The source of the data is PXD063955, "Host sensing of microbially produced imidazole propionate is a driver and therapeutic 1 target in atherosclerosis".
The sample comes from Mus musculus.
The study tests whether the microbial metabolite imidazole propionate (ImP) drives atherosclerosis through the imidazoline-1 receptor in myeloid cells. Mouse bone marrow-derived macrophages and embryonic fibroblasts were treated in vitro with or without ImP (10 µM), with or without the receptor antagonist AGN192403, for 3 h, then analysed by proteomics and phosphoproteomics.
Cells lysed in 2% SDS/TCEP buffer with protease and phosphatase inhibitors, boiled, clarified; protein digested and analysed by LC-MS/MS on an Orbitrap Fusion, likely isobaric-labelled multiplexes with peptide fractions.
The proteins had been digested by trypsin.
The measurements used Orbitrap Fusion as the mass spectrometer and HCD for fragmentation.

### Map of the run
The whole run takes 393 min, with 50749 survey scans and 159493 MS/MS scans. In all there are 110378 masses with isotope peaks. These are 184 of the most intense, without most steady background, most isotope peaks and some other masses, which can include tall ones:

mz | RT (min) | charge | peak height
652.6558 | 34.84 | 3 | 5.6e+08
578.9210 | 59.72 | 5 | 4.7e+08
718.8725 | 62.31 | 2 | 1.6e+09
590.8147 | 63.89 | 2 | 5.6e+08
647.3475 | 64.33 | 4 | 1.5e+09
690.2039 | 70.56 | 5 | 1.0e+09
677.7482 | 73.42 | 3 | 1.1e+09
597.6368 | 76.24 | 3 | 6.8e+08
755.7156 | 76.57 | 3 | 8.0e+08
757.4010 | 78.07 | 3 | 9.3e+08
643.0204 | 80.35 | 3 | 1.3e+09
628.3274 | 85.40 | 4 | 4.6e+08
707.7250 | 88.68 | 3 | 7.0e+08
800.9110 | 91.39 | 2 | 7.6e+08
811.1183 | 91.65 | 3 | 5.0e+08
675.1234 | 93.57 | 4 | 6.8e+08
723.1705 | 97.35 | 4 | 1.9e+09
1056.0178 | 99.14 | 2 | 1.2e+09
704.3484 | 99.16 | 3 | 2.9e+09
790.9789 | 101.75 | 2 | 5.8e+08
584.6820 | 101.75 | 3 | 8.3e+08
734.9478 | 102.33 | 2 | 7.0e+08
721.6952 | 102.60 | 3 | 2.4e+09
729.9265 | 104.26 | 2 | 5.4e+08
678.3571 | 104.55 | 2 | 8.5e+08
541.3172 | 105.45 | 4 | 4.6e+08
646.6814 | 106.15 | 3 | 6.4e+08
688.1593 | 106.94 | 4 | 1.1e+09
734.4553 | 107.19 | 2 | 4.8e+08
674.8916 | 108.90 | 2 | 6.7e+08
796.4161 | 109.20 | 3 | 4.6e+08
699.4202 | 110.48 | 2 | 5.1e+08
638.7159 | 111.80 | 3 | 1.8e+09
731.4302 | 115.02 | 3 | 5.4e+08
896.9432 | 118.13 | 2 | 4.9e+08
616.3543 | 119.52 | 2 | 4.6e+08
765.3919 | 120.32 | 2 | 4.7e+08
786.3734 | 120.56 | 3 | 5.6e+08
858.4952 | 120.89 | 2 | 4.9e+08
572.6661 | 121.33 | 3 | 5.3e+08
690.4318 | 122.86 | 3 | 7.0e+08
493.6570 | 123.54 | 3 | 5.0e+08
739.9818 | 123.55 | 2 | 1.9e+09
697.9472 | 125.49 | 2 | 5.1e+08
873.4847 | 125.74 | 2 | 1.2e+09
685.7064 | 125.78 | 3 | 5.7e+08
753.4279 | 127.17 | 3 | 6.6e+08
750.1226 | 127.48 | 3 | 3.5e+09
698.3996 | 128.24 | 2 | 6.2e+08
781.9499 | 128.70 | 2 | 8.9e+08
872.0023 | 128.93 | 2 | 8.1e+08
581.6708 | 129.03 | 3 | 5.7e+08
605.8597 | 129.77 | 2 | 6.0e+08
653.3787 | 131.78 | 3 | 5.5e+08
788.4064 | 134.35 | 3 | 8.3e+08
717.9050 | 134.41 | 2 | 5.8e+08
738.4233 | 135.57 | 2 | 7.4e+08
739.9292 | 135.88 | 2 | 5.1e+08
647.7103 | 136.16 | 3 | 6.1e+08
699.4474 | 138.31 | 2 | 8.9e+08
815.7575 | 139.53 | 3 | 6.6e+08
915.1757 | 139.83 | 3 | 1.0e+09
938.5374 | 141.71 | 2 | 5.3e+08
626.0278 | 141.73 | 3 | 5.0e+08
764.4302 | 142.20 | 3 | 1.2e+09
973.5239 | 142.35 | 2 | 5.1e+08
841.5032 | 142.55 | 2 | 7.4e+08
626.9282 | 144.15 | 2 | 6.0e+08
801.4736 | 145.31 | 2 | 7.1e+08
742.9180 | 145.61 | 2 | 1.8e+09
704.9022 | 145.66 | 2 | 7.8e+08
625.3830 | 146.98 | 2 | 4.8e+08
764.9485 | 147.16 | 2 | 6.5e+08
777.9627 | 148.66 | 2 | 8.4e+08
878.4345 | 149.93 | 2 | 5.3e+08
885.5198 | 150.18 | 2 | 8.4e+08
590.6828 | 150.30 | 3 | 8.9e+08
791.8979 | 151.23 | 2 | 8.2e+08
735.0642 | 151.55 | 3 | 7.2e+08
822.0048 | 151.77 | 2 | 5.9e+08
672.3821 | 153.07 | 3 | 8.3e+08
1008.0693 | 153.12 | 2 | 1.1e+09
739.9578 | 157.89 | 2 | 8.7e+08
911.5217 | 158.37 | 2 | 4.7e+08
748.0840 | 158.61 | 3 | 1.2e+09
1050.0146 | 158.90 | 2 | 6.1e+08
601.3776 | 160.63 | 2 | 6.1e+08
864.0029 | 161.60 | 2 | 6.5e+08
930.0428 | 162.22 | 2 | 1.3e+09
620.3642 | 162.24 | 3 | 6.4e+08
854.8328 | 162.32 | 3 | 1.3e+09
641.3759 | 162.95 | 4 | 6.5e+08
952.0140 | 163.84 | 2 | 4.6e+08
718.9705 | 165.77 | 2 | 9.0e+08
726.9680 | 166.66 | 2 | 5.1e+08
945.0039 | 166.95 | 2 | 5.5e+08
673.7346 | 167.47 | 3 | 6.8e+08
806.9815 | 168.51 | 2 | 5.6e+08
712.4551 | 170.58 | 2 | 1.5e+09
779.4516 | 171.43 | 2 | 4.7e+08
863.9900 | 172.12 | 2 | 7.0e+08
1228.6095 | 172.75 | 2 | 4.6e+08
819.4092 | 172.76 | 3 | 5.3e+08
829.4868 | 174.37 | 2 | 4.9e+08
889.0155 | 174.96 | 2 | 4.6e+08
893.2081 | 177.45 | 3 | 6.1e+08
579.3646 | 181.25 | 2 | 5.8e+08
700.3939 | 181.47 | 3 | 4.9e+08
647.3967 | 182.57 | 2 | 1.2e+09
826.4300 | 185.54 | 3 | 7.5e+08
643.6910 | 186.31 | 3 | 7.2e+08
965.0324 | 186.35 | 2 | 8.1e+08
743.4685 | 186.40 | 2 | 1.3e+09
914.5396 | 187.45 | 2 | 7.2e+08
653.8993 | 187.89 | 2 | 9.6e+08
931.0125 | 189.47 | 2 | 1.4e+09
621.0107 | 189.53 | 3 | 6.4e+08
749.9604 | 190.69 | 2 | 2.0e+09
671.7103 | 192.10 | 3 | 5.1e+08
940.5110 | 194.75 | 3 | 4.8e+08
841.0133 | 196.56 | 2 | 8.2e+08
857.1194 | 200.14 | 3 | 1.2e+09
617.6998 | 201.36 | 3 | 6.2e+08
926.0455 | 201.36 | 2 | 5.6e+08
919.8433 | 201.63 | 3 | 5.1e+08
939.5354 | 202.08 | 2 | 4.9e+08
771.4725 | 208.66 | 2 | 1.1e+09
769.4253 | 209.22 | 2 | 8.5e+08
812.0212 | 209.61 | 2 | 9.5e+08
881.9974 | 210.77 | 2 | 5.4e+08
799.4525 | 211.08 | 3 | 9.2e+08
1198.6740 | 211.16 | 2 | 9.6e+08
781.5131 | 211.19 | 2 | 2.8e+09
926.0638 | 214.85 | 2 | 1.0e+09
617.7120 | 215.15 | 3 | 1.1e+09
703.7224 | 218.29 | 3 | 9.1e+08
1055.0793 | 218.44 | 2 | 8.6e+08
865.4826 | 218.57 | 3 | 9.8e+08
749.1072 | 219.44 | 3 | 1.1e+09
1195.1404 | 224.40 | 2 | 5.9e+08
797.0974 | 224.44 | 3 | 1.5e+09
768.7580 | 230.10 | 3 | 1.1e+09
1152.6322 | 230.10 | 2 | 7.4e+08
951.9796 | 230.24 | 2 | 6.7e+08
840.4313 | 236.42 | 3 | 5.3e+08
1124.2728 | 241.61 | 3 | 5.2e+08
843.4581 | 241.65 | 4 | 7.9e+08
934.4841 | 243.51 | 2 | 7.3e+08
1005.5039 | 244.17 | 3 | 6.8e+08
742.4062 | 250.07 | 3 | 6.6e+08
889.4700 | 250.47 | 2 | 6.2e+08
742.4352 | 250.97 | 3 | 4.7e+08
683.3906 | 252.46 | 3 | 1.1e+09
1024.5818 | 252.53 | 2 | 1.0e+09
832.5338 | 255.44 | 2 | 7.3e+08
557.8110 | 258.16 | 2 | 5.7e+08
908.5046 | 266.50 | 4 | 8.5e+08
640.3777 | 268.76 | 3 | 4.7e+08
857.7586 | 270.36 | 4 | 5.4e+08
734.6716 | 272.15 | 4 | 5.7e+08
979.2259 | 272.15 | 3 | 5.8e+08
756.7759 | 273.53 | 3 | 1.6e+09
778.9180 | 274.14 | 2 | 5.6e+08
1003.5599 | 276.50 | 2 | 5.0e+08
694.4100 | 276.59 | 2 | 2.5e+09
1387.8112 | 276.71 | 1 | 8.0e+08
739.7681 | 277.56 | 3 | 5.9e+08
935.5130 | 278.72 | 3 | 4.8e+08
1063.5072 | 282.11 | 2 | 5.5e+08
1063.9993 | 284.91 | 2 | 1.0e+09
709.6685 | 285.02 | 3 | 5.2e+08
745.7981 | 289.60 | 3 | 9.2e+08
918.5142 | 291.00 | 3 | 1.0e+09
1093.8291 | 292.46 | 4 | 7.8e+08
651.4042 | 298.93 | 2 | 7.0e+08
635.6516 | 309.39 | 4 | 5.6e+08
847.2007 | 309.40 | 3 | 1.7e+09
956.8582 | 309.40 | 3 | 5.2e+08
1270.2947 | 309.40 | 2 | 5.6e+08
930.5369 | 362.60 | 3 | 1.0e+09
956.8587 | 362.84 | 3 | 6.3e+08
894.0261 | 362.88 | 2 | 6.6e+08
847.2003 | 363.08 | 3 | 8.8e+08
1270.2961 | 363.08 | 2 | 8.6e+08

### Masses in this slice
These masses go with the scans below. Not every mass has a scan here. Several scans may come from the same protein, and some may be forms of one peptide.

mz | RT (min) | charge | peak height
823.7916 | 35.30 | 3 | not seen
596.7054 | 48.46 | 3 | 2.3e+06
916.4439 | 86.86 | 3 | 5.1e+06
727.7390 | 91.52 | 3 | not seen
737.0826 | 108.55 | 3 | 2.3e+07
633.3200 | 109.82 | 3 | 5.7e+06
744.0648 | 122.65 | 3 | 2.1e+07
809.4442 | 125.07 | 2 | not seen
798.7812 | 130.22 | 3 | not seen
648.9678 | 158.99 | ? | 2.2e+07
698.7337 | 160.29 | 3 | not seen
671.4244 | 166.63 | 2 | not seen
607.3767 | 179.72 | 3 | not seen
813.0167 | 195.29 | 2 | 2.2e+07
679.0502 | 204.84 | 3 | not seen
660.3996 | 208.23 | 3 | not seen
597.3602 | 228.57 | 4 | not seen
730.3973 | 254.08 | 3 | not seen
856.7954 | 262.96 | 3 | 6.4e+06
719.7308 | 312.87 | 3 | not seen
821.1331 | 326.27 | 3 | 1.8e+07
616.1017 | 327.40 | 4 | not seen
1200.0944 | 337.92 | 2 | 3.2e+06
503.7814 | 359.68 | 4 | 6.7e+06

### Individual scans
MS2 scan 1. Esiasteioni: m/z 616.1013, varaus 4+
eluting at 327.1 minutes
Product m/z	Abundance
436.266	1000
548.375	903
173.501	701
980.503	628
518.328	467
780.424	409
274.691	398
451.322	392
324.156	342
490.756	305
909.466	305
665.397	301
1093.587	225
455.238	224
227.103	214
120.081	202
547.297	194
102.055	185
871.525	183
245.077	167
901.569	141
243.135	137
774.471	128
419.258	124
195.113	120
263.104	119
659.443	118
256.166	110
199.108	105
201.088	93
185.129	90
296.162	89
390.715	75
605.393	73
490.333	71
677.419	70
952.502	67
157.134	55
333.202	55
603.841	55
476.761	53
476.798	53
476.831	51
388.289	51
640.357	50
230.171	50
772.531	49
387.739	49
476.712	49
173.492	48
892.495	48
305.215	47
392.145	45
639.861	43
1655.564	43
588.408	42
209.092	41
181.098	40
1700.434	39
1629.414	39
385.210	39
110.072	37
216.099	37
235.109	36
Identified fragments:
- imm(E), 102.06
- imm(F), 120.08
- int. AI-CO, 157.13
- int. AI, 185.13
- int. PP, 195.11
- int. EP-CO, 199.11
- int. EA, 201.09
- int. EP-H2O, 209.09
- int. EP, 227.10
- int. FD-CO, 235.11
- int. LE, 243.14
- int. DE, 245.08
- int. LAA, 256.17
- int. FD, 263.10
- y2++, 274.69
- tag ion, 305.22
- int. EPP, 324.16
- int. AALE, 385.21
- y4++, 387.74
- int. FDE, 392.15
- b1, 419.26
- y5++, 436.27
- y1, 451.32
- a2, 490.33
- b2, 518.33
- y2, 548.38
- b3, 665.40
- y3, 677.42
- y4, 774.47
- b4, 780.42
- y5, 871.53
- b5, 909.47
- b6, 980.50
- b7, 1093.59
Top hit: (tmtpro)-NVFDEAILAALEPPEPK(tmtpro)
Confidence: firm, 99%
Source protein: Cell division control protein 42 homolog (Cdc42, P60766)

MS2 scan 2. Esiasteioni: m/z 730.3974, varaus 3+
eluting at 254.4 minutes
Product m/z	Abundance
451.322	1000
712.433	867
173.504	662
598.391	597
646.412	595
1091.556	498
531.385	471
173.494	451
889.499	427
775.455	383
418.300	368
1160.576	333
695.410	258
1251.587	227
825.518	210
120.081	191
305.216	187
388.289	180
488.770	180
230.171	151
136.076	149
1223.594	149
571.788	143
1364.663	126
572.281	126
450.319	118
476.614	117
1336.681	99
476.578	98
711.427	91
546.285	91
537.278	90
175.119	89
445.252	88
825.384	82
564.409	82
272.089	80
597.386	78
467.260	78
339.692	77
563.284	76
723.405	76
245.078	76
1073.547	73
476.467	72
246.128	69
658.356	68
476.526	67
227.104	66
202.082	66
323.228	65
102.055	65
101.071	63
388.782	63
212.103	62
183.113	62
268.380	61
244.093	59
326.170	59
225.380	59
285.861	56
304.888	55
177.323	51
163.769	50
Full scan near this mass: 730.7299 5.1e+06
Identified fragments:
- imm(E), 102.06
- imm(F), 120.08
- int. NS, 202.08
- int. EN, 244.09
- int. DE, 245.08
- tag ion, 305.22
- b1, 418.30
- y1, 451.32
- b2, 531.39
- y2, 598.39
- b3, 646.41
- y3-NH3, 695.41
- y3, 712.43
- b4, 775.46
- y4, 825.52
- b5, 889.50
- b7-H2O, 1073.55
- b7, 1091.56
- a8, 1223.59
- b8, 1251.59
- a9, 1336.68
- b9, 1364.66
Top hit: (tmtpro)-LLDENSDC(cam)LINFK(tmtpro)
Confidence: firm, 99%
Source protein: TBC1 domain family member 8B (Tbc1d8b, A3KGB4)

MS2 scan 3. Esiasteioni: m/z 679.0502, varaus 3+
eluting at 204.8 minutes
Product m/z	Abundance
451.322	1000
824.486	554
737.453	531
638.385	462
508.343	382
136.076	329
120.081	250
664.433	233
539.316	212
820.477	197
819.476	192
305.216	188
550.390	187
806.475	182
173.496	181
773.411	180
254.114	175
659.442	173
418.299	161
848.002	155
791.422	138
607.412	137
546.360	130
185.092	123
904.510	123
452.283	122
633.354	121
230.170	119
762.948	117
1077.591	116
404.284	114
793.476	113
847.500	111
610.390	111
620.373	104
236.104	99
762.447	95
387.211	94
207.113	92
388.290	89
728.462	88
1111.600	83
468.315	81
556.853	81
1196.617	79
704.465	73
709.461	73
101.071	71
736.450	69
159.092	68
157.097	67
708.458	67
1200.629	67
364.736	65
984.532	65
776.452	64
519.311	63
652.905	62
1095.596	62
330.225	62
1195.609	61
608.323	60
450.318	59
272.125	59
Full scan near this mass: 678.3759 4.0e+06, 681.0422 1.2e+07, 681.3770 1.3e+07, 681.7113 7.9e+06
Identified fragments:
- imm(F), 120.08
- int. SP-CO, 157.10
- int. SP, 185.09
- int. SPS-H2O, 254.11
- int. SPS, 272.13
- tag ion, 305.22
- y1, 451.32
- b1, 452.28
- b2, 539.32
- y2, 550.39
- a3, 610.39
- b3-H2O, 620.37
- b3, 638.39
- y3, 664.43
- a4, 709.46
- b4, 737.45
- y4-NH3, 776.45
- y4, 793.48
- b5-H2O, 806.48
- b5, 824.49
- b8-H2O, 1077.59
- b8, 1095.60
Top hit: (tmtpro)-FSVVSPSSFENVK(tmtpro)
Confidence: firm, 99%
Source protein: Cell division control protein 42 homolog (Cdc42, P60766)

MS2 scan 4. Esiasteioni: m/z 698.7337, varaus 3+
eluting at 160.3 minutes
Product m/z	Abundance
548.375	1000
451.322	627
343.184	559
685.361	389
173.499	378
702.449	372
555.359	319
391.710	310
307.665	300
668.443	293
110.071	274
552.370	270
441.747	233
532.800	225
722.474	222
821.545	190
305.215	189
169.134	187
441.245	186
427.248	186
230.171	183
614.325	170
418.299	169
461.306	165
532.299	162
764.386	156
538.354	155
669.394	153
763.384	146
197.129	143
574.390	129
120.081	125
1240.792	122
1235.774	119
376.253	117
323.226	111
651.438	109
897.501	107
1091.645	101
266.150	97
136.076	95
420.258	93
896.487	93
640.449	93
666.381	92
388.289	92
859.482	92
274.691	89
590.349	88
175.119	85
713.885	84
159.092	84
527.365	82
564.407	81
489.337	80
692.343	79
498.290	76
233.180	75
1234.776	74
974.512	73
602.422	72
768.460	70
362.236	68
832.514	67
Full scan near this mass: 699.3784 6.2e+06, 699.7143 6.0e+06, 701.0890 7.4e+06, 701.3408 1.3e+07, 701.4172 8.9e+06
Identified fragments:
- imm(H), 110.07
- imm(Y), 136.08
- int. PPA, 266.15
- tag ion, 305.22
- b1, 418.30
- y1, 451.32
- a2, 527.37
- y2, 538.35
- b2, 555.36
- b8-H2O++, 590.35
- a3, 640.45
- b3, 668.44
- y3, 669.39
- y10++, 713.89
- y4, 768.46
- y5, 897.50
Top hit: (tmtpro)-LHIPPAYTEVMSK(tmtpro)
Confidence: firm, 99%
Source protein: TBC1 domain family member 8B (Tbc1d8b, A3KGB4)

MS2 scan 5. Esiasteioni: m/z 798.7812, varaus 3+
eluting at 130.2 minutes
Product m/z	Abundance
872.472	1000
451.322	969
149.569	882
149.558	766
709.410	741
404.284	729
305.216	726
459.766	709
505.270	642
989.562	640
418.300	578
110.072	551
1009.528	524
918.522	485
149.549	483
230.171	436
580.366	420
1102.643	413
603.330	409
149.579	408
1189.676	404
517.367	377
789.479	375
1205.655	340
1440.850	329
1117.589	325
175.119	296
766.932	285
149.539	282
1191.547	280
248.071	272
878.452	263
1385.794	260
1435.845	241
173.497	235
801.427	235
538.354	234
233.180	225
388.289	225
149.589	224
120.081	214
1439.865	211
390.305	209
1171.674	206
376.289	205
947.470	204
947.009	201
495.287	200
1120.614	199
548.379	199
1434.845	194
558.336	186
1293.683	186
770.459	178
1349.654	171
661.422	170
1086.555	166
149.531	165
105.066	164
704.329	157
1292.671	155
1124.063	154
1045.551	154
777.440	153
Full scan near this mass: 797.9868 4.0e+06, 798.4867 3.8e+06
Identified fragments:
- imm(H), 110.07
- tag ion, 305.22
- a1, 376.29
- b1, 404.28
- y1, 451.32
- y5++, 505.27
- b2, 517.37
- y2, 580.37
- y7++, 603.33
- b4, 661.42
- y3, 709.41
- b5, 789.48
- y4, 872.47
- b6, 918.52
- b7, 989.56
- y5, 1009.53
- b8, 1102.64
- b9-H2O, 1171.67
- b9, 1189.68
- y7, 1205.66
- y8, 1292.67
- y8 isotope, 1293.68
- b11, 1385.79
Top hit: (tmtpro)-VLGSQEALSPVHYEEK(tmtpro)
Confidence: good, 90%
Source protein: Amine oxidase [flavin-containing] A (Maoa, Q64133)

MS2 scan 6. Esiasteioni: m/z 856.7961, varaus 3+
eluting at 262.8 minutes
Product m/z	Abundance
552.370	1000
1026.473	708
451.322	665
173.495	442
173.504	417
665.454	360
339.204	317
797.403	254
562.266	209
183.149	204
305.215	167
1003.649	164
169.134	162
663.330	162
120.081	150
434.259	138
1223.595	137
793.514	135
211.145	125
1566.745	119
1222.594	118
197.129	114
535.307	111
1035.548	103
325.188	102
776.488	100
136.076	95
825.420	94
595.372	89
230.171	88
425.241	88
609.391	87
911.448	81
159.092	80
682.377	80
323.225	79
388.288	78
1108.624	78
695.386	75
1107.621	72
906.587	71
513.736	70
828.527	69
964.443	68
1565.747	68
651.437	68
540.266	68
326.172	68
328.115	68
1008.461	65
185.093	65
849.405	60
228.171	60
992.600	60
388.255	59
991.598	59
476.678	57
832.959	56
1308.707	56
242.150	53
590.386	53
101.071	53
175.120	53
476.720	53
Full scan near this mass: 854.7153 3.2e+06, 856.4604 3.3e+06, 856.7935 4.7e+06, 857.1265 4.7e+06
Identified fragments:
- imm(Q), 101.07
- imm(F), 120.08
- int. PV-CO, 169.13
- int. PL-CO, 183.15
- int. PV, 197.13
- int. PL, 211.15
- int. LQ, 242.15
- tag ion, 305.22
- int. DPL, 326.17
- int. DDP, 328.12
- int. PLQ, 339.20
- y4-H2O++, 388.26
- int. DPVL, 425.24
- b1, 434.26
- y1, 451.32
- b2, 535.31
- int. PVLDD, 540.27
- y2, 552.37
- y3, 665.45
- b3, 682.38
- y4-NH3, 776.49
- y4, 793.51
- b4, 797.40
- b5, 911.45
- y6, 1003.65
- b6-H2O, 1008.46
- b6, 1026.47
- b8, 1222.59
- b8 isotope, 1223.60
- b11, 1565.75
- b11 isotope, 1566.75
Top hit: (tmtpro)-ETFDNDPVLDDPLQITK(tmtpro)
Confidence: firm, 99%
Source protein: TBC1 domain family member 8B (Tbc1d8b, A3KGB4)

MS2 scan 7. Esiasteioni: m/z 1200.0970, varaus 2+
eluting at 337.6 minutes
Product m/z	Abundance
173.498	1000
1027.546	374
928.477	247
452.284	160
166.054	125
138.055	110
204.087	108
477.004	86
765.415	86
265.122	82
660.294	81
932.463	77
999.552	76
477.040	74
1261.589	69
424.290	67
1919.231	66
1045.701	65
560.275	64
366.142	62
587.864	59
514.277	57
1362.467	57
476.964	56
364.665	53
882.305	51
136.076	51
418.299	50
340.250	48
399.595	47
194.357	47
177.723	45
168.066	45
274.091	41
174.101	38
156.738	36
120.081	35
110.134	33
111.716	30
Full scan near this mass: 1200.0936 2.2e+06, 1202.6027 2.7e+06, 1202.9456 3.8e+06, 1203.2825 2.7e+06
Identified fragments:
- imm(F), 120.08
- imm(Y), 136.08
- y1, 166.05
- y2, 265.12
- a1, 424.29
- b1, 452.28
- int. PTVFD, 560.28
- b4, 765.42
- b5, 928.48
- a6, 999.55
- b6, 1027.55
Top hit: (tmtpro)-FPSEYVPTVFDNYAVTVM(ox)
Confidence: good, 90%
Source protein: Cell division control protein 42 homolog (Cdc42, P60766)

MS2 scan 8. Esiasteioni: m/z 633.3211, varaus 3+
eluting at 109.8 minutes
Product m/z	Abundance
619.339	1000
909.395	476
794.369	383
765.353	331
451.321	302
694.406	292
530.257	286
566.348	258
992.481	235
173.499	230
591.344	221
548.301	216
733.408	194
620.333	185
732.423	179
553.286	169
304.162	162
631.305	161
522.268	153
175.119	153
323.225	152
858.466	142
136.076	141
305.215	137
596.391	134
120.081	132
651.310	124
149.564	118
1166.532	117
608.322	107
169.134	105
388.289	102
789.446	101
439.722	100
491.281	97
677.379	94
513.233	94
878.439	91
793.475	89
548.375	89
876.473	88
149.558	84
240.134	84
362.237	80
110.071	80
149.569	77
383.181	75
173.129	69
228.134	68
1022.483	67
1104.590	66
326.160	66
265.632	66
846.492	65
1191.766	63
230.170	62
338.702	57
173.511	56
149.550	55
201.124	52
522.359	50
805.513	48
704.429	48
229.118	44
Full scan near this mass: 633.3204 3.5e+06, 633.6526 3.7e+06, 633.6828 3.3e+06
Identified fragments:
- imm(Y), 136.08
- int. SL-CO, 173.13
- y1, 175.12
- int. SL, 201.12
- int. LD, 229.12
- y4++, 265.63
- y2, 304.16
- tag ion, 305.22
- b1, 362.24
- b2, 491.28
- y4-NH3, 513.23
- y4, 530.26
- b3, 548.30
- a4, 591.34
- b4, 619.34
- y5, 631.31
- a5, 704.43
- b5, 732.42
- b6, 789.45
- y6, 794.37
- b7-H2O, 858.47
- b7, 876.47
- y7, 909.40
- y8, 1022.48
- b9, 1104.59
- y10, 1166.53
Top hit: (tmtpro)-GEGAIGSLDYTPEER
Confidence: firm, 99%
Source protein: Ubiquitin-conjugating enzyme E2 J1 (Ube2j1, Q9JJZ4)

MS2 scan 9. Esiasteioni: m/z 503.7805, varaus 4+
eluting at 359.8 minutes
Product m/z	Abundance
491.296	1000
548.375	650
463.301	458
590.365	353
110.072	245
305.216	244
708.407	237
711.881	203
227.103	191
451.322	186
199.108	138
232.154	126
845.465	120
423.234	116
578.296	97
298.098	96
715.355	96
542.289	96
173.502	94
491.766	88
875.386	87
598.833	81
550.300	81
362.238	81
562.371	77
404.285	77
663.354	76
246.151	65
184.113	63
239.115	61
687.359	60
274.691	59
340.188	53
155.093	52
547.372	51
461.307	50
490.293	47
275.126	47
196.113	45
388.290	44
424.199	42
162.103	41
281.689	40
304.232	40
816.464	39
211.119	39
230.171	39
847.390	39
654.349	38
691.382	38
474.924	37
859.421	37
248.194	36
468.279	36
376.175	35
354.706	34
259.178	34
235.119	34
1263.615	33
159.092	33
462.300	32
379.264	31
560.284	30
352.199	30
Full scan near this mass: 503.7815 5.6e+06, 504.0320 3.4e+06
Identified fragments:
- imm(H), 110.07
- imm(W), 159.09
- int. PE-CO, 199.11
- int. TH-CO, 211.12
- int. PE, 227.10
- int. TH, 239.12
- y2++, 274.69
- int. HH, 275.13
- int. HC(cam), 298.10
- tag ion, 305.22
- int. PEI, 340.19
- int. ITH, 352.20
- y3++, 354.71
- int. THH, 376.18
- y4++, 423.23
- y1, 451.32
- a1, 463.30
- y9+++, 474.92
- b1, 491.30
- y5++, 491.77
- y6++, 542.29
- y2, 548.38
- a2, 562.37
- int. PEITH, 578.30
- b2, 590.37
- y7++, 598.83
- y8-H2O++, 654.35
- y8++, 663.35
- y3-NH3, 691.38
- y3, 708.41
- y9++, 711.88
- int. PEITHH, 715.36
- b4, 816.46
- y4, 845.47
Top hit: (tmtpro)-WVPEITHHC(cam)PK(tmtpro)
Confidence: firm, 99%
Source protein: Cell division control protein 42 homolog (Cdc42, P60766)

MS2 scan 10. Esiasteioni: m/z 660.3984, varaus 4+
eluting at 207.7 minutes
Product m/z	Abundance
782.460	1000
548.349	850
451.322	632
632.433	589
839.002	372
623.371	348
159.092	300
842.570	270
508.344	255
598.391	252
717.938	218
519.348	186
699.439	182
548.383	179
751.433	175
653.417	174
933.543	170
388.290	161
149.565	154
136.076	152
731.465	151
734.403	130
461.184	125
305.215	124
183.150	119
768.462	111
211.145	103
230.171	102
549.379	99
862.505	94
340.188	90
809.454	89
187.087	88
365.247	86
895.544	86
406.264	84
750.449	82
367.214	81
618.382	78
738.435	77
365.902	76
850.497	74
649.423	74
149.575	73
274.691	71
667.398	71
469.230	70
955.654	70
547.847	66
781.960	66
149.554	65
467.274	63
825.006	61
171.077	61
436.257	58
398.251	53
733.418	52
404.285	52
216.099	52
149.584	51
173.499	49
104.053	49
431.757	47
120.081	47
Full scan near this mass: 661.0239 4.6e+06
Identified fragments:
- imm(M), 104.05
- tag ion, 305.22
- int. PIE, 340.19
- y4-NH3++, 367.21
- b1, 436.26
- y1, 451.32
- int. PIEE, 469.23
- y2, 508.34
- b4++, 548.35
- b6++, 653.42
- b7++, 717.94
- y4-NH3, 733.42
- y4, 750.45
- b8++, 782.46
- b9++, 839.00
- b10++, 895.54
Top hit: (tmtpro)-MLNK(tmtpro)PIEEIIVQNGK(tmtpro)
Confidence: firm, 99%
Source protein: Rab GDP dissociation inhibitor beta (Gdi2, Q61598)

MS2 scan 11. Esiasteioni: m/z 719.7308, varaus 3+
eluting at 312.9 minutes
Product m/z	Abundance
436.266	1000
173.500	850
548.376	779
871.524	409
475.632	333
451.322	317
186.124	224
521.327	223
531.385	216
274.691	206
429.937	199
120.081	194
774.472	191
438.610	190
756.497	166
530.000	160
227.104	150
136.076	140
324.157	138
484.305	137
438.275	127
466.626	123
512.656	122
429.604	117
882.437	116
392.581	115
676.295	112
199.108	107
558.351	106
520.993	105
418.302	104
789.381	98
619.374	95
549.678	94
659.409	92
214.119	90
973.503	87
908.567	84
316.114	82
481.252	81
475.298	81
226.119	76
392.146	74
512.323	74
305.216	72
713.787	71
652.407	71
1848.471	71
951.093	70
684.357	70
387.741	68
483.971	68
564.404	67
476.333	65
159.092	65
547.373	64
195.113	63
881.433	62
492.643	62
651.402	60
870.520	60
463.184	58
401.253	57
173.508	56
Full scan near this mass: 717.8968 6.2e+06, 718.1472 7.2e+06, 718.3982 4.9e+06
Relative to scan 1, the neutral mass is about 304.21 Da lighter. The peaks in common include scan 1's y1, y2, y2++, y4, y4++, y5 and y5++. Moved by the same mass: that scan's b2 to 214.12, b6 to 676.30, b7 to 789.38.
Identified fragments:
- imm(F), 120.08
- a2, 186.12
- b2, 214.12
- y2++, 274.69
- tag ion, 305.22
- int. DEA, 316.11
- int. EPP, 324.16
- y4++, 387.74
- int. FDE, 392.15
- y5++, 436.27
- y1, 451.32
- int. FDEA, 463.18
- y2, 548.38
- y3-H2O, 659.41
- b6, 676.30
- y4, 774.47
- b7, 789.38
- y5, 871.52
- b9, 973.50
Top hit: NVFDEAILAALEPPEPK(tmtpro)
Confidence: firm, 99%
Source protein: Cell division control protein 42 homolog (Cdc42, P60766)

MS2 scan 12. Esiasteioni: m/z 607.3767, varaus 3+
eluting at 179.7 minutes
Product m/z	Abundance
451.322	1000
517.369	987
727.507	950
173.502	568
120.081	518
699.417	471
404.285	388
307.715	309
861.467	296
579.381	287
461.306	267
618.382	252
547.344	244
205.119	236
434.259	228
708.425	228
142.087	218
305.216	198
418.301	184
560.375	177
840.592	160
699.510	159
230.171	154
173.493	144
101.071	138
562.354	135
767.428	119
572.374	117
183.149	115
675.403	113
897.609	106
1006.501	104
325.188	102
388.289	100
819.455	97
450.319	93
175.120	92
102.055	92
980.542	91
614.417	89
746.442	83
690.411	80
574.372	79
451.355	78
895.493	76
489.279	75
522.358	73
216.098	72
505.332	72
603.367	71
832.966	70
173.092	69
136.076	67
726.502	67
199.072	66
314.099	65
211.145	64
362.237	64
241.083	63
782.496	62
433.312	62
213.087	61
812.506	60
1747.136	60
Identified fragments:
- imm(Q), 101.07
- imm(E), 102.06
- tag ion, 305.22
- b1, 404.29
- y1-H2O, 433.31
- y1, 451.32
- b2, 517.37
- y2-NH3, 562.35
- y2, 579.38
- b3, 614.42
- y3-H2O, 690.41
- a4, 699.51
- y3, 708.43
- b4, 727.51
- y4-NH3, 819.46
- b5, 840.59
- b6, 897.61
- y6, 980.54
Top hit: (tmtpro)-VLPLIGSQEQK(tmtpro)
Confidence: firm, 99%
Source protein: Isoform 3 of Kinesin-like protein KIF1B (Kif1b, Q60575-3)

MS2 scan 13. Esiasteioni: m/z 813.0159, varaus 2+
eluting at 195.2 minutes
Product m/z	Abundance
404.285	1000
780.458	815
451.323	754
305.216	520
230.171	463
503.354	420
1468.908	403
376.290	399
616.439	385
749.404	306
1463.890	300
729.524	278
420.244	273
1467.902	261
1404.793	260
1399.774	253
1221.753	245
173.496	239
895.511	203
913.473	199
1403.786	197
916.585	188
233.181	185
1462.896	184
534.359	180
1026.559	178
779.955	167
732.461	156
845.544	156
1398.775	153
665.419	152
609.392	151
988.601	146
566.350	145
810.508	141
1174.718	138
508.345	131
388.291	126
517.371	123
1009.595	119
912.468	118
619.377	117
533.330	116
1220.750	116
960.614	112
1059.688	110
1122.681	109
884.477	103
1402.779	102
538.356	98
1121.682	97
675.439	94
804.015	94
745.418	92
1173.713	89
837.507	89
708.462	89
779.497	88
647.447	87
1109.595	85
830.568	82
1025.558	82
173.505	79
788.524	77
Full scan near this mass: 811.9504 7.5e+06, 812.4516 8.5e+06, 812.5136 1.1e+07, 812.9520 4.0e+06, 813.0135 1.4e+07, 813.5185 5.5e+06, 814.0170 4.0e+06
Identified fragments:
- tag ion, 305.22
- a1, 376.29
- b1, 404.29
- y1, 451.32
- b2, 517.37
- y2, 538.36
- a4, 647.45
- b4, 675.44
- b5, 788.52
- parent-H2O++, 804.02
- y5, 837.51
- a7, 960.61
- b7, 988.60
- b9, 1174.72
- y9, 1221.75
Top hit: (tmtpro)-VISALAEVSK(tmtpro)
Confidence: good, 85%
Competing matches: anything else [speculative, 15%]
Source protein: Isoform 3 of Kinesin-like protein KIF1B (Kif1b, Q60575-3) (or a close relative)

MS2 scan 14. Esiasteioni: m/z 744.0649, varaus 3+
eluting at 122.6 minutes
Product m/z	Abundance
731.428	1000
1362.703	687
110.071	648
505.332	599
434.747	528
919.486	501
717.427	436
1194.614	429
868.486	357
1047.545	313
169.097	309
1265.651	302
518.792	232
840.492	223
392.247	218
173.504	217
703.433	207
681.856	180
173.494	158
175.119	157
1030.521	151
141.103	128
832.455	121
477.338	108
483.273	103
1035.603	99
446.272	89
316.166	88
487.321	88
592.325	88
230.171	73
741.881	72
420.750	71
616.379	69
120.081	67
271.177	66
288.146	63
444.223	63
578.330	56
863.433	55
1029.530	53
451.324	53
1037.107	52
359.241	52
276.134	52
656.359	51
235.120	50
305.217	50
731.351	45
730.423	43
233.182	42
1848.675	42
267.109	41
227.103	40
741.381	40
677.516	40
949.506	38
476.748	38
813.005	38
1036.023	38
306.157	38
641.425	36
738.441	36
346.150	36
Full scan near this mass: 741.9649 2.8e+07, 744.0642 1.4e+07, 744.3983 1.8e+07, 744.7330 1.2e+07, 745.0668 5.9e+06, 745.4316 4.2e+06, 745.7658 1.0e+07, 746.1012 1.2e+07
Identified fragments:
- imm(H), 110.07
- imm(F), 120.08
- int. PA-CO, 141.10
- int. PA, 169.10
- y1, 175.12
- int. PE, 227.10
- int. HP, 235.12
- int. EH, 267.11
- y2-NH3, 271.18
- int. FQ, 276.13
- tag ion, 305.22
- int. HPA, 306.16
- int. PAF, 316.17
- y3, 359.24
- b1, 392.25
- b5++, 434.75
- int. PAFQ, 444.22
- y4, 446.27
- a2, 477.34
- b6++, 483.27
- b2-H2O, 487.32
- b2, 505.33
- b7++, 518.79
- b8++, 592.33
- y6, 616.38
- b9++, 656.36
- y13++, 681.86
- a4, 703.43
- y7, 717.43
- b4, 731.43
- y14-H2O++, 741.38
- y8, 832.46
- a5, 840.49
- y16++, 863.43
- b5, 868.49
- y9, 919.49
- y10-H2O, 1029.53
- y10-NH3, 1030.52
- y10, 1047.55
- y11, 1194.61
- y12, 1265.65
- y13, 1362.70
Top hit: (tmtpro)-SLPEHPAFQSDTGISALR
Confidence: firm, 99%
Source protein: TBC1 domain family member 8B (Tbc1d8b, A3KGB4)

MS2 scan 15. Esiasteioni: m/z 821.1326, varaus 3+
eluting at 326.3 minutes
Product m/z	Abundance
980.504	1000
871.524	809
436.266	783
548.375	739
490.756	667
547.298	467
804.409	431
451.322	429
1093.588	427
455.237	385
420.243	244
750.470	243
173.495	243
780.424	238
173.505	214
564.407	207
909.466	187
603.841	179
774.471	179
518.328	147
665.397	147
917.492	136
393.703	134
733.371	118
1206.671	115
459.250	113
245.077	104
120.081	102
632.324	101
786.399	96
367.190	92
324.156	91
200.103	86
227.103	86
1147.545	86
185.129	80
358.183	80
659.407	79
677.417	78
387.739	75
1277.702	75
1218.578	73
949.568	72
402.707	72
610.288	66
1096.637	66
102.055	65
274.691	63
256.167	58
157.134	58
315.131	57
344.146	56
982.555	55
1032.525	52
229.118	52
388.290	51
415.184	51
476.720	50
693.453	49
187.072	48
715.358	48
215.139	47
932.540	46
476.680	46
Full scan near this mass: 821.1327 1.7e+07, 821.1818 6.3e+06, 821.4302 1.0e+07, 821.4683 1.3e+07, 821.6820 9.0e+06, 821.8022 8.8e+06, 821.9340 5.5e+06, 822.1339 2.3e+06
The same neutral mass as scan 1, at another charge. The peaks in common include that scan's y1, y2, y2++, y3, y4, y4++, y5 and y5++.
Identified fragments:
- imm(E), 102.06
- imm(F), 120.08
- int. AI-CO, 157.13
- int. AI, 185.13
- int. EP, 227.10
- int. DE, 245.08
- int. LAA, 256.17
- y2++, 274.69
- int. EPP, 324.16
- y4++, 387.74
- y5++, 436.27
- y1, 451.32
- b2, 518.33
- y2, 548.38
- y3-H2O, 659.41
- b3, 665.40
- y3, 677.42
- y4, 774.47
- b4, 780.42
- y5, 871.52
- b5, 909.47
- b6, 980.50
- y6-H2O, 982.56
- b7, 1093.59
- b8, 1206.67
- b9, 1277.70
Top hit: (tmtpro)-NVFDEAILAALEPPEPK(tmtpro)
Confidence: firm, 99%
Source protein: Cell division control protein 42 homolog (Cdc42, P60766)
Likely co-fragmented peptide: (tmtpro)-DPDTAIDDAQVELDAQALFQAGELK(tmtpro) (4+), giving y2 564.41, b3 632.32, y3 693.45, b4 733.37, y4 750.47, b5 804.41, b6 917.49, y6 949.57, b7 1032.53, y7 1096.64, b8 1147.55, b9 1218.58

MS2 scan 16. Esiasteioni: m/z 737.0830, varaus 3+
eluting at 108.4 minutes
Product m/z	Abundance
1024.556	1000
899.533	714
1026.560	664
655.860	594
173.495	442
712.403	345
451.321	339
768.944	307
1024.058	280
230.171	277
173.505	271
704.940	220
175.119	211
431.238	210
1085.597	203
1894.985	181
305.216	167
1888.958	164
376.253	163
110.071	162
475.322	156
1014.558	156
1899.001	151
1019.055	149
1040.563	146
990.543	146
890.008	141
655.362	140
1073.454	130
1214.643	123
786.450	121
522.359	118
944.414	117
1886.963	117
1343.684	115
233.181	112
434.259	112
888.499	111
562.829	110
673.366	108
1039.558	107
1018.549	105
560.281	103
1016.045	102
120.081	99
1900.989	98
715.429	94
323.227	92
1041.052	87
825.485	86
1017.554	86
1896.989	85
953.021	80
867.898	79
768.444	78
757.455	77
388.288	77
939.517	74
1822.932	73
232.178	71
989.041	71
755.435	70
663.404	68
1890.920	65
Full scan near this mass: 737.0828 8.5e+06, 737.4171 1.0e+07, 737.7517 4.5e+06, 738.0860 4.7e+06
Identified fragments:
- y1, 175.12
- tag ion, 305.22
- y3, 431.24
- b1, 434.26
- y4, 560.28
- b4++, 562.83
- b6++, 655.86
- y5, 673.37
- b7++, 712.40
- y6-H2O, 768.44
- b8++, 768.94
- y6, 786.45
- b9++, 825.49
- y12++, 888.50
- b10++, 890.01
- y7, 899.53
- y8, 1014.56
- y9, 1085.60
- y10, 1214.64
- y11, 1343.68
Top hit: (tmtpro)-EK(tmtpro)EEADLLLEQQR
Confidence: firm, 99%
Source protein: Isoform 3 of Kinesin-like protein KIF1B (Kif1b, Q60575-3) (or a close relative)

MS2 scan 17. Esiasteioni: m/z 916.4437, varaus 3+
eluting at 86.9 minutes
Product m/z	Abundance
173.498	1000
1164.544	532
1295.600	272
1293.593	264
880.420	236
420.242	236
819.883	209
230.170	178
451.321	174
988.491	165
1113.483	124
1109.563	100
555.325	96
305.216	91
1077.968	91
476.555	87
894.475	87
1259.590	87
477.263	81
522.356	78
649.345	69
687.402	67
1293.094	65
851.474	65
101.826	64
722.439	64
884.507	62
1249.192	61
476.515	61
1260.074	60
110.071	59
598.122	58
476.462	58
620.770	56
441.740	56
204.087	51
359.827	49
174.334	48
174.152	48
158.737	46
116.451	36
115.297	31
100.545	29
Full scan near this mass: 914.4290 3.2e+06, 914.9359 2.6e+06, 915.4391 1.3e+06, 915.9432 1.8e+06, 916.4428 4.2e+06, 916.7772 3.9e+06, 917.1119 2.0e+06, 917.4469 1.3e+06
Identified fragments:
- tag ion, 305.22
- b1, 420.24
- y1, 451.32
- b2, 477.26
- y2, 522.36
- b4, 687.40
- y4, 722.44
- b12++, 819.88
- y5, 851.47
- y12++, 880.42
- b7, 988.49
- b16++, 1077.97
- y7, 1109.56
- b17++, 1113.48
- y18++, 1164.54
Top hit: (tmtpro)-DGPLGEDSERYDEEEEAAK(tmtpro)
Confidence: firm, 99%
Source protein: Glycogen [starch] synthase, muscle (Gys1, Q9Z1E4)

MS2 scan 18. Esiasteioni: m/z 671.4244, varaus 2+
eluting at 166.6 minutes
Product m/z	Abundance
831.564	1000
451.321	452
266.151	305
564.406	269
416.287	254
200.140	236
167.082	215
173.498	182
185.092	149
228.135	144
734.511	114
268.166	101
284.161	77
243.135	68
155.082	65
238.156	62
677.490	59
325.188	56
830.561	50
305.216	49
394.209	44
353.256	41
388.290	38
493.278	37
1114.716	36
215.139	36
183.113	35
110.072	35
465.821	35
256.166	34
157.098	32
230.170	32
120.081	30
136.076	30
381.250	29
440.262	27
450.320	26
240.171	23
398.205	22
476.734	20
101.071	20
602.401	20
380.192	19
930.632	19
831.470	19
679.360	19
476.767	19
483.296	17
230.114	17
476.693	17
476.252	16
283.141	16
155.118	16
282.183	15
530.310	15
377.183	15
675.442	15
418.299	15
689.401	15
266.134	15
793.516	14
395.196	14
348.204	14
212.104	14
Identified fragments:
- int. PG, 155.08
- int. PS-CO, 157.10
- int. PS-H2O, 167.08
- int. PS, 185.09
- a2, 200.14
- b2, 228.14
- int. PSV-H2O, 266.15
- int. PGL, 268.17
- int. PSV, 284.16
- tag ion, 305.22
- b3, 325.19
- int. PGLL, 381.25
- b4-H2O, 394.21
- b4-NH3, 395.20
- y5++, 416.29
- y1, 451.32
- y6++, 465.82
- b5-H2O, 493.28
- y2, 564.41
- y3, 677.49
- y4, 734.51
- y5, 831.56
- y6, 930.63
- y8, 1114.72
Top hit: NLPSVPGLLK(tmtpro)
Confidence: firm, 99%
Source protein: Amine oxidase [flavin-containing] A (Maoa, Q64133)

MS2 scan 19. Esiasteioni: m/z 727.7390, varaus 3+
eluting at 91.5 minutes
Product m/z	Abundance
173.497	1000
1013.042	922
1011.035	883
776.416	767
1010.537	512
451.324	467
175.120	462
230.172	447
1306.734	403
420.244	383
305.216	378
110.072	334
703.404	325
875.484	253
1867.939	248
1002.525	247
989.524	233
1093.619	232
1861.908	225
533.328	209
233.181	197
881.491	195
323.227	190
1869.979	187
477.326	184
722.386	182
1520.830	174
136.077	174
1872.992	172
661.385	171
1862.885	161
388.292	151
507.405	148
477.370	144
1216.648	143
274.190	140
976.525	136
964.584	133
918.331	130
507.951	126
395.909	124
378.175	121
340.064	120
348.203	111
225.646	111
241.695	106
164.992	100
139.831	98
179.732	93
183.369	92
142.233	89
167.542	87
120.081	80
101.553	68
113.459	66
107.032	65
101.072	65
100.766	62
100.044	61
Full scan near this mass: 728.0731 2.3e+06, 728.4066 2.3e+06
Identified fragments:
- imm(Q), 101.07
- y1, 175.12
- y2, 274.19
- tag ion, 305.22
- b1, 420.24
- b2, 533.33
- b3, 661.39
- y9++, 703.40
- b4, 776.42
- b5, 875.48
- y12++, 881.49
- y5, 964.58
- b6, 989.52
- y6, 1093.62
- y8, 1306.73
- y10, 1520.83
Top hit: (tmtpro)-DIQDVNVEEEK(tmtpro)VR
Confidence: firm, 99%
Source protein: Cytochrome b-245 chaperone 1 (Cybc1, Q3TYS2)

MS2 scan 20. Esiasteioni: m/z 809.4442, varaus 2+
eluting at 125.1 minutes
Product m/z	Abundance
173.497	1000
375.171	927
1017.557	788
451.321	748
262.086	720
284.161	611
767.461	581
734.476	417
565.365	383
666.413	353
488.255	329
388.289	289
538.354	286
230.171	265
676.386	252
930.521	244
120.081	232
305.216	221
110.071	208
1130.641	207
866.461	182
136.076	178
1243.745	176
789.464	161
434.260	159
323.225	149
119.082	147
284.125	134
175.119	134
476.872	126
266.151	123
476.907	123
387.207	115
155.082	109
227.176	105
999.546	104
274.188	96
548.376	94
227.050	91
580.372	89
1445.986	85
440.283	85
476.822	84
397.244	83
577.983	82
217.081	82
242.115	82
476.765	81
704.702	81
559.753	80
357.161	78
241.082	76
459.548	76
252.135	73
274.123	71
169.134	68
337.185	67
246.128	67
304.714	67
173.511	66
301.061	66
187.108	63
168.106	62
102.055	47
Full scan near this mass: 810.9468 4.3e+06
Identified fragments:
- imm(Y), 136.08
- int. LL, 227.18
- int. C(cam)L-CO, 246.13
- b2, 262.09
- int. C(cam)L, 274.12
- tag ion, 305.22
- b3-H2O, 357.16
- b3, 375.17
- int. C(cam)LL, 387.21
- y1, 451.32
- b4, 488.26
- y2, 565.37
- y3, 666.41
- y4, 767.46
- y5, 930.52
- y6-H2O, 999.55
- y6, 1017.56
- y7, 1130.64
Top hit: TC(cam)LLISYTTNK(tmtpro)
Confidence: firm, 99%
Source protein: Cell division control protein 42 homolog (Cdc42, P60766)

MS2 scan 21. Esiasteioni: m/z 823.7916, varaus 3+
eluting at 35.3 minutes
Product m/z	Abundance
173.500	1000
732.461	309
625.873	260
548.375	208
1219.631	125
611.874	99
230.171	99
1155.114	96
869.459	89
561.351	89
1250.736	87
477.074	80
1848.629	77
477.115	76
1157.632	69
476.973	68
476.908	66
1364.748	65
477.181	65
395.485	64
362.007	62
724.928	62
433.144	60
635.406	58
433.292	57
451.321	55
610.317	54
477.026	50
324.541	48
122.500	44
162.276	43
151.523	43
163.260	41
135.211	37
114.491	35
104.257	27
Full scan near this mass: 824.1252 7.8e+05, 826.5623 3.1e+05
Identified fragments:
- b2++, 433.29
- y1, 451.32
- y2, 548.38
- b4++, 561.35
- y8++, 610.32
- b5++, 625.87
- y3, 635.41
- b7++, 724.93
- y4, 732.46
- b9++, 869.46
- y8, 1219.63
- b5, 1250.74
Top hit: (tmtpro)-K(tmtpro)QQQEPTC(cam)EPSPK(tmtpro)
Confidence: firm, 99%
Source protein: High mobility group protein HMGI-C (Hmga2, P52927)

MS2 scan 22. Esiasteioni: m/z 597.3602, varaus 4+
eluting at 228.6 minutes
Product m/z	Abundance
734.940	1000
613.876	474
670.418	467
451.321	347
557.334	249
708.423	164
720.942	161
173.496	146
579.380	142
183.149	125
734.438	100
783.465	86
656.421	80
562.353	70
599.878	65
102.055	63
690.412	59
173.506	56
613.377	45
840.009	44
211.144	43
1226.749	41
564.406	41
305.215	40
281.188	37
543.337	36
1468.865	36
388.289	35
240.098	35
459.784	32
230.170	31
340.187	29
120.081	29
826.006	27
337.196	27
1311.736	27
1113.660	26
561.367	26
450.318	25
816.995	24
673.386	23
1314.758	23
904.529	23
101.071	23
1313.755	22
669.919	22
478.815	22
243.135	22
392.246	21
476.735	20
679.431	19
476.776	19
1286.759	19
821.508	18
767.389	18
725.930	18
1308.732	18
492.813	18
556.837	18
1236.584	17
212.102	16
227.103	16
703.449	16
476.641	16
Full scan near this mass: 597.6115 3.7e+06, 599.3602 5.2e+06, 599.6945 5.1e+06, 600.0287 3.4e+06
Identified fragments:
- imm(Q), 101.07
- imm(E), 102.06
- int. PI-CO, 183.15
- int. PI, 211.14
- int. EP, 227.10
- int. LE, 243.14
- tag ion, 305.22
- int. LEP, 340.19
- y1, 451.32
- y5++, 459.78
- b6++, 492.81
- b7++, 557.33
- y2-H2O, 561.37
- y2-NH3, 562.35
- y2, 579.38
- b8++, 613.88
- b9++, 670.42
- y3-H2O, 690.41
- b3, 703.45
- y3, 708.42
- b10-H2O++, 725.93
- b10++, 734.94
- b11++, 783.47
- y4, 821.51
- b12++, 840.01
- b13++, 904.53
- b7, 1113.66
- b8, 1226.75
- b10, 1468.87
Top hit: (tmtpro)-EIRPALELLEPIEQK(tmtpro)
Confidence: firm, 99%
Source protein: Rab GDP dissociation inhibitor beta (Gdi2, Q61598)

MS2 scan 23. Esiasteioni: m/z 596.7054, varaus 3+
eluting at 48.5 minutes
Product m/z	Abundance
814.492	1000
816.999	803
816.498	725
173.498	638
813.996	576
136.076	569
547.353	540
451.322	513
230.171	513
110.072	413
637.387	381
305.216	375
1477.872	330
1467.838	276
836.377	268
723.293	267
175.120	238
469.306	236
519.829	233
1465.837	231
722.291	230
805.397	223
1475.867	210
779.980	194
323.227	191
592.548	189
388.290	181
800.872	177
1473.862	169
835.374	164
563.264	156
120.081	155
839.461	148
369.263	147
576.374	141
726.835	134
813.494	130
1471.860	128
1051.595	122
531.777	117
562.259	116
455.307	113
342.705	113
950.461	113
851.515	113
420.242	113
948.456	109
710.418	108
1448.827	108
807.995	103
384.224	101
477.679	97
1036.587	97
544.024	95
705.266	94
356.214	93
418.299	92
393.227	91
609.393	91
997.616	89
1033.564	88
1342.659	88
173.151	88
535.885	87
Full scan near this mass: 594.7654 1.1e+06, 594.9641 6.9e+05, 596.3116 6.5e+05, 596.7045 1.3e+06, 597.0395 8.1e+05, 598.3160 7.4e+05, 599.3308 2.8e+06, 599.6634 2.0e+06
Identified fragments:
- tag ion, 305.22
- b1++, 369.26
- y1, 451.32
- b3++, 469.31
- b4++, 519.83
- b5++, 576.37
- y3, 637.39
- y5, 851.52
- y7, 1051.60
Top hit: (tmtpro)-K(tmtpro)AETIGEK(tmtpro)
Confidence: good, 90%
Source protein: High mobility group protein HMGI-C (Hmga2, P52927)

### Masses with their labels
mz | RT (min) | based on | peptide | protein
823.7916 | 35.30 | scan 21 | (tmtpro)-K(tmtpro)QQQEPTC(cam)EPSPK(tmtpro) | Hmga2
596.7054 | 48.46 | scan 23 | (tmtpro)-K(tmtpro)AETIGEK(tmtpro) | Hmga2
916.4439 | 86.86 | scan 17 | (tmtpro)-DGPLGEDSERYDEEEEAAK(tmtpro) | Gys1
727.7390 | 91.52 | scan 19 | (tmtpro)-DIQDVNVEEEK(tmtpro)VR | Cybc1
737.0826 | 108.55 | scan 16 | (tmtpro)-EK(tmtpro)EEADLLLEQQR | Kif1b (or a close relative)
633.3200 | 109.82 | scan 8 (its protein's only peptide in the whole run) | (tmtpro)-GEGAIGSLDYTPEER | Ube2j1 (rests on one peptide)
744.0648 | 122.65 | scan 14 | (tmtpro)-SLPEHPAFQSDTGISALR | Tbc1d8b
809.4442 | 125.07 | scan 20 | TC(cam)LLISYTTNK(tmtpro) | Cdc42
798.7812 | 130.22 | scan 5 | (tmtpro)-VLGSQEALSPVHYEEK(tmtpro) | Maoa
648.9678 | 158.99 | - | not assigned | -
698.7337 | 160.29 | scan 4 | (tmtpro)-LHIPPAYTEVMSK(tmtpro) | Tbc1d8b
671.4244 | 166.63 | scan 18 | NLPSVPGLLK(tmtpro) | Maoa
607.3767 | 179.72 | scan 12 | (tmtpro)-VLPLIGSQEQK(tmtpro) | Kif1b
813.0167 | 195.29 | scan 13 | (tmtpro)-VISALAEVSK(tmtpro) | Kif1b (or a close relative)
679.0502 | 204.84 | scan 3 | (tmtpro)-FSVVSPSSFENVK(tmtpro) | Cdc42
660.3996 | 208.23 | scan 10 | (tmtpro)-MLNK(tmtpro)PIEEIIVQNGK(tmtpro) | Gdi2
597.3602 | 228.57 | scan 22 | (tmtpro)-EIRPALELLEPIEQK(tmtpro) | Gdi2
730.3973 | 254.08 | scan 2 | (tmtpro)-LLDENSDC(cam)LINFK(tmtpro) | Tbc1d8b
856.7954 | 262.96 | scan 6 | (tmtpro)-ETFDNDPVLDDPLQITK(tmtpro) | Tbc1d8b
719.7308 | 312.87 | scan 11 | NVFDEAILAALEPPEPK(tmtpro) | Cdc42
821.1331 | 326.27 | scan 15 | (tmtpro)-NVFDEAILAALEPPEPK(tmtpro) | Cdc42
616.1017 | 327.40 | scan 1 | (tmtpro)-NVFDEAILAALEPPEPK(tmtpro) | Cdc42
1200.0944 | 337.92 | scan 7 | (tmtpro)-FPSEYVPTVFDNYAVTVM(ox) | Cdc42
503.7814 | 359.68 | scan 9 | (tmtpro)-WVPEITHHC(cam)PK(tmtpro) | Cdc42

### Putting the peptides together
- Scans 1, 3, 7, 9, 11, 15 and 20: 5 peptides of Cell division control protein 42 homolog (Cdc42, P60766). These scans cover residues 17-45, 82-94, 97-107 and 167-183 of its 191 residues.
- Scans 2, 4, 6 and 14: 4 peptides of TBC1 domain family member 8B (Tbc1d8b, A3KGB4). These scans cover residues 259-275, 538-555, 868-880 and 904-916 of its 1114 residues.
- Scans 5 and 18: 2 peptides of Amine oxidase [flavin-containing] A (Maoa, Q64133). These scans cover residues 380-395 and 494-503 of its 526 residues.
- Scans 10 and 22: 2 peptides of Rab GDP dissociation inhibitor beta (Gdi2, Q61598). These scans cover residues 250-264 and 365-379 of its 445 residues.
- Scans 12, 13 and 16: 3 peptides of Isoform 3 of Kinesin-like protein KIF1B (Kif1b, Q60575-3). These scans cover residues 281-290, 646-658 and 857-867 of its 1150 residues. 2 of the peptides could also come from a close relative.
- Scans 21 and 23: 2 peptides of High mobility group protein HMGI-C (Hmga2, P52927). These scans cover residues 34-46 and 67-74 of its 108 residues.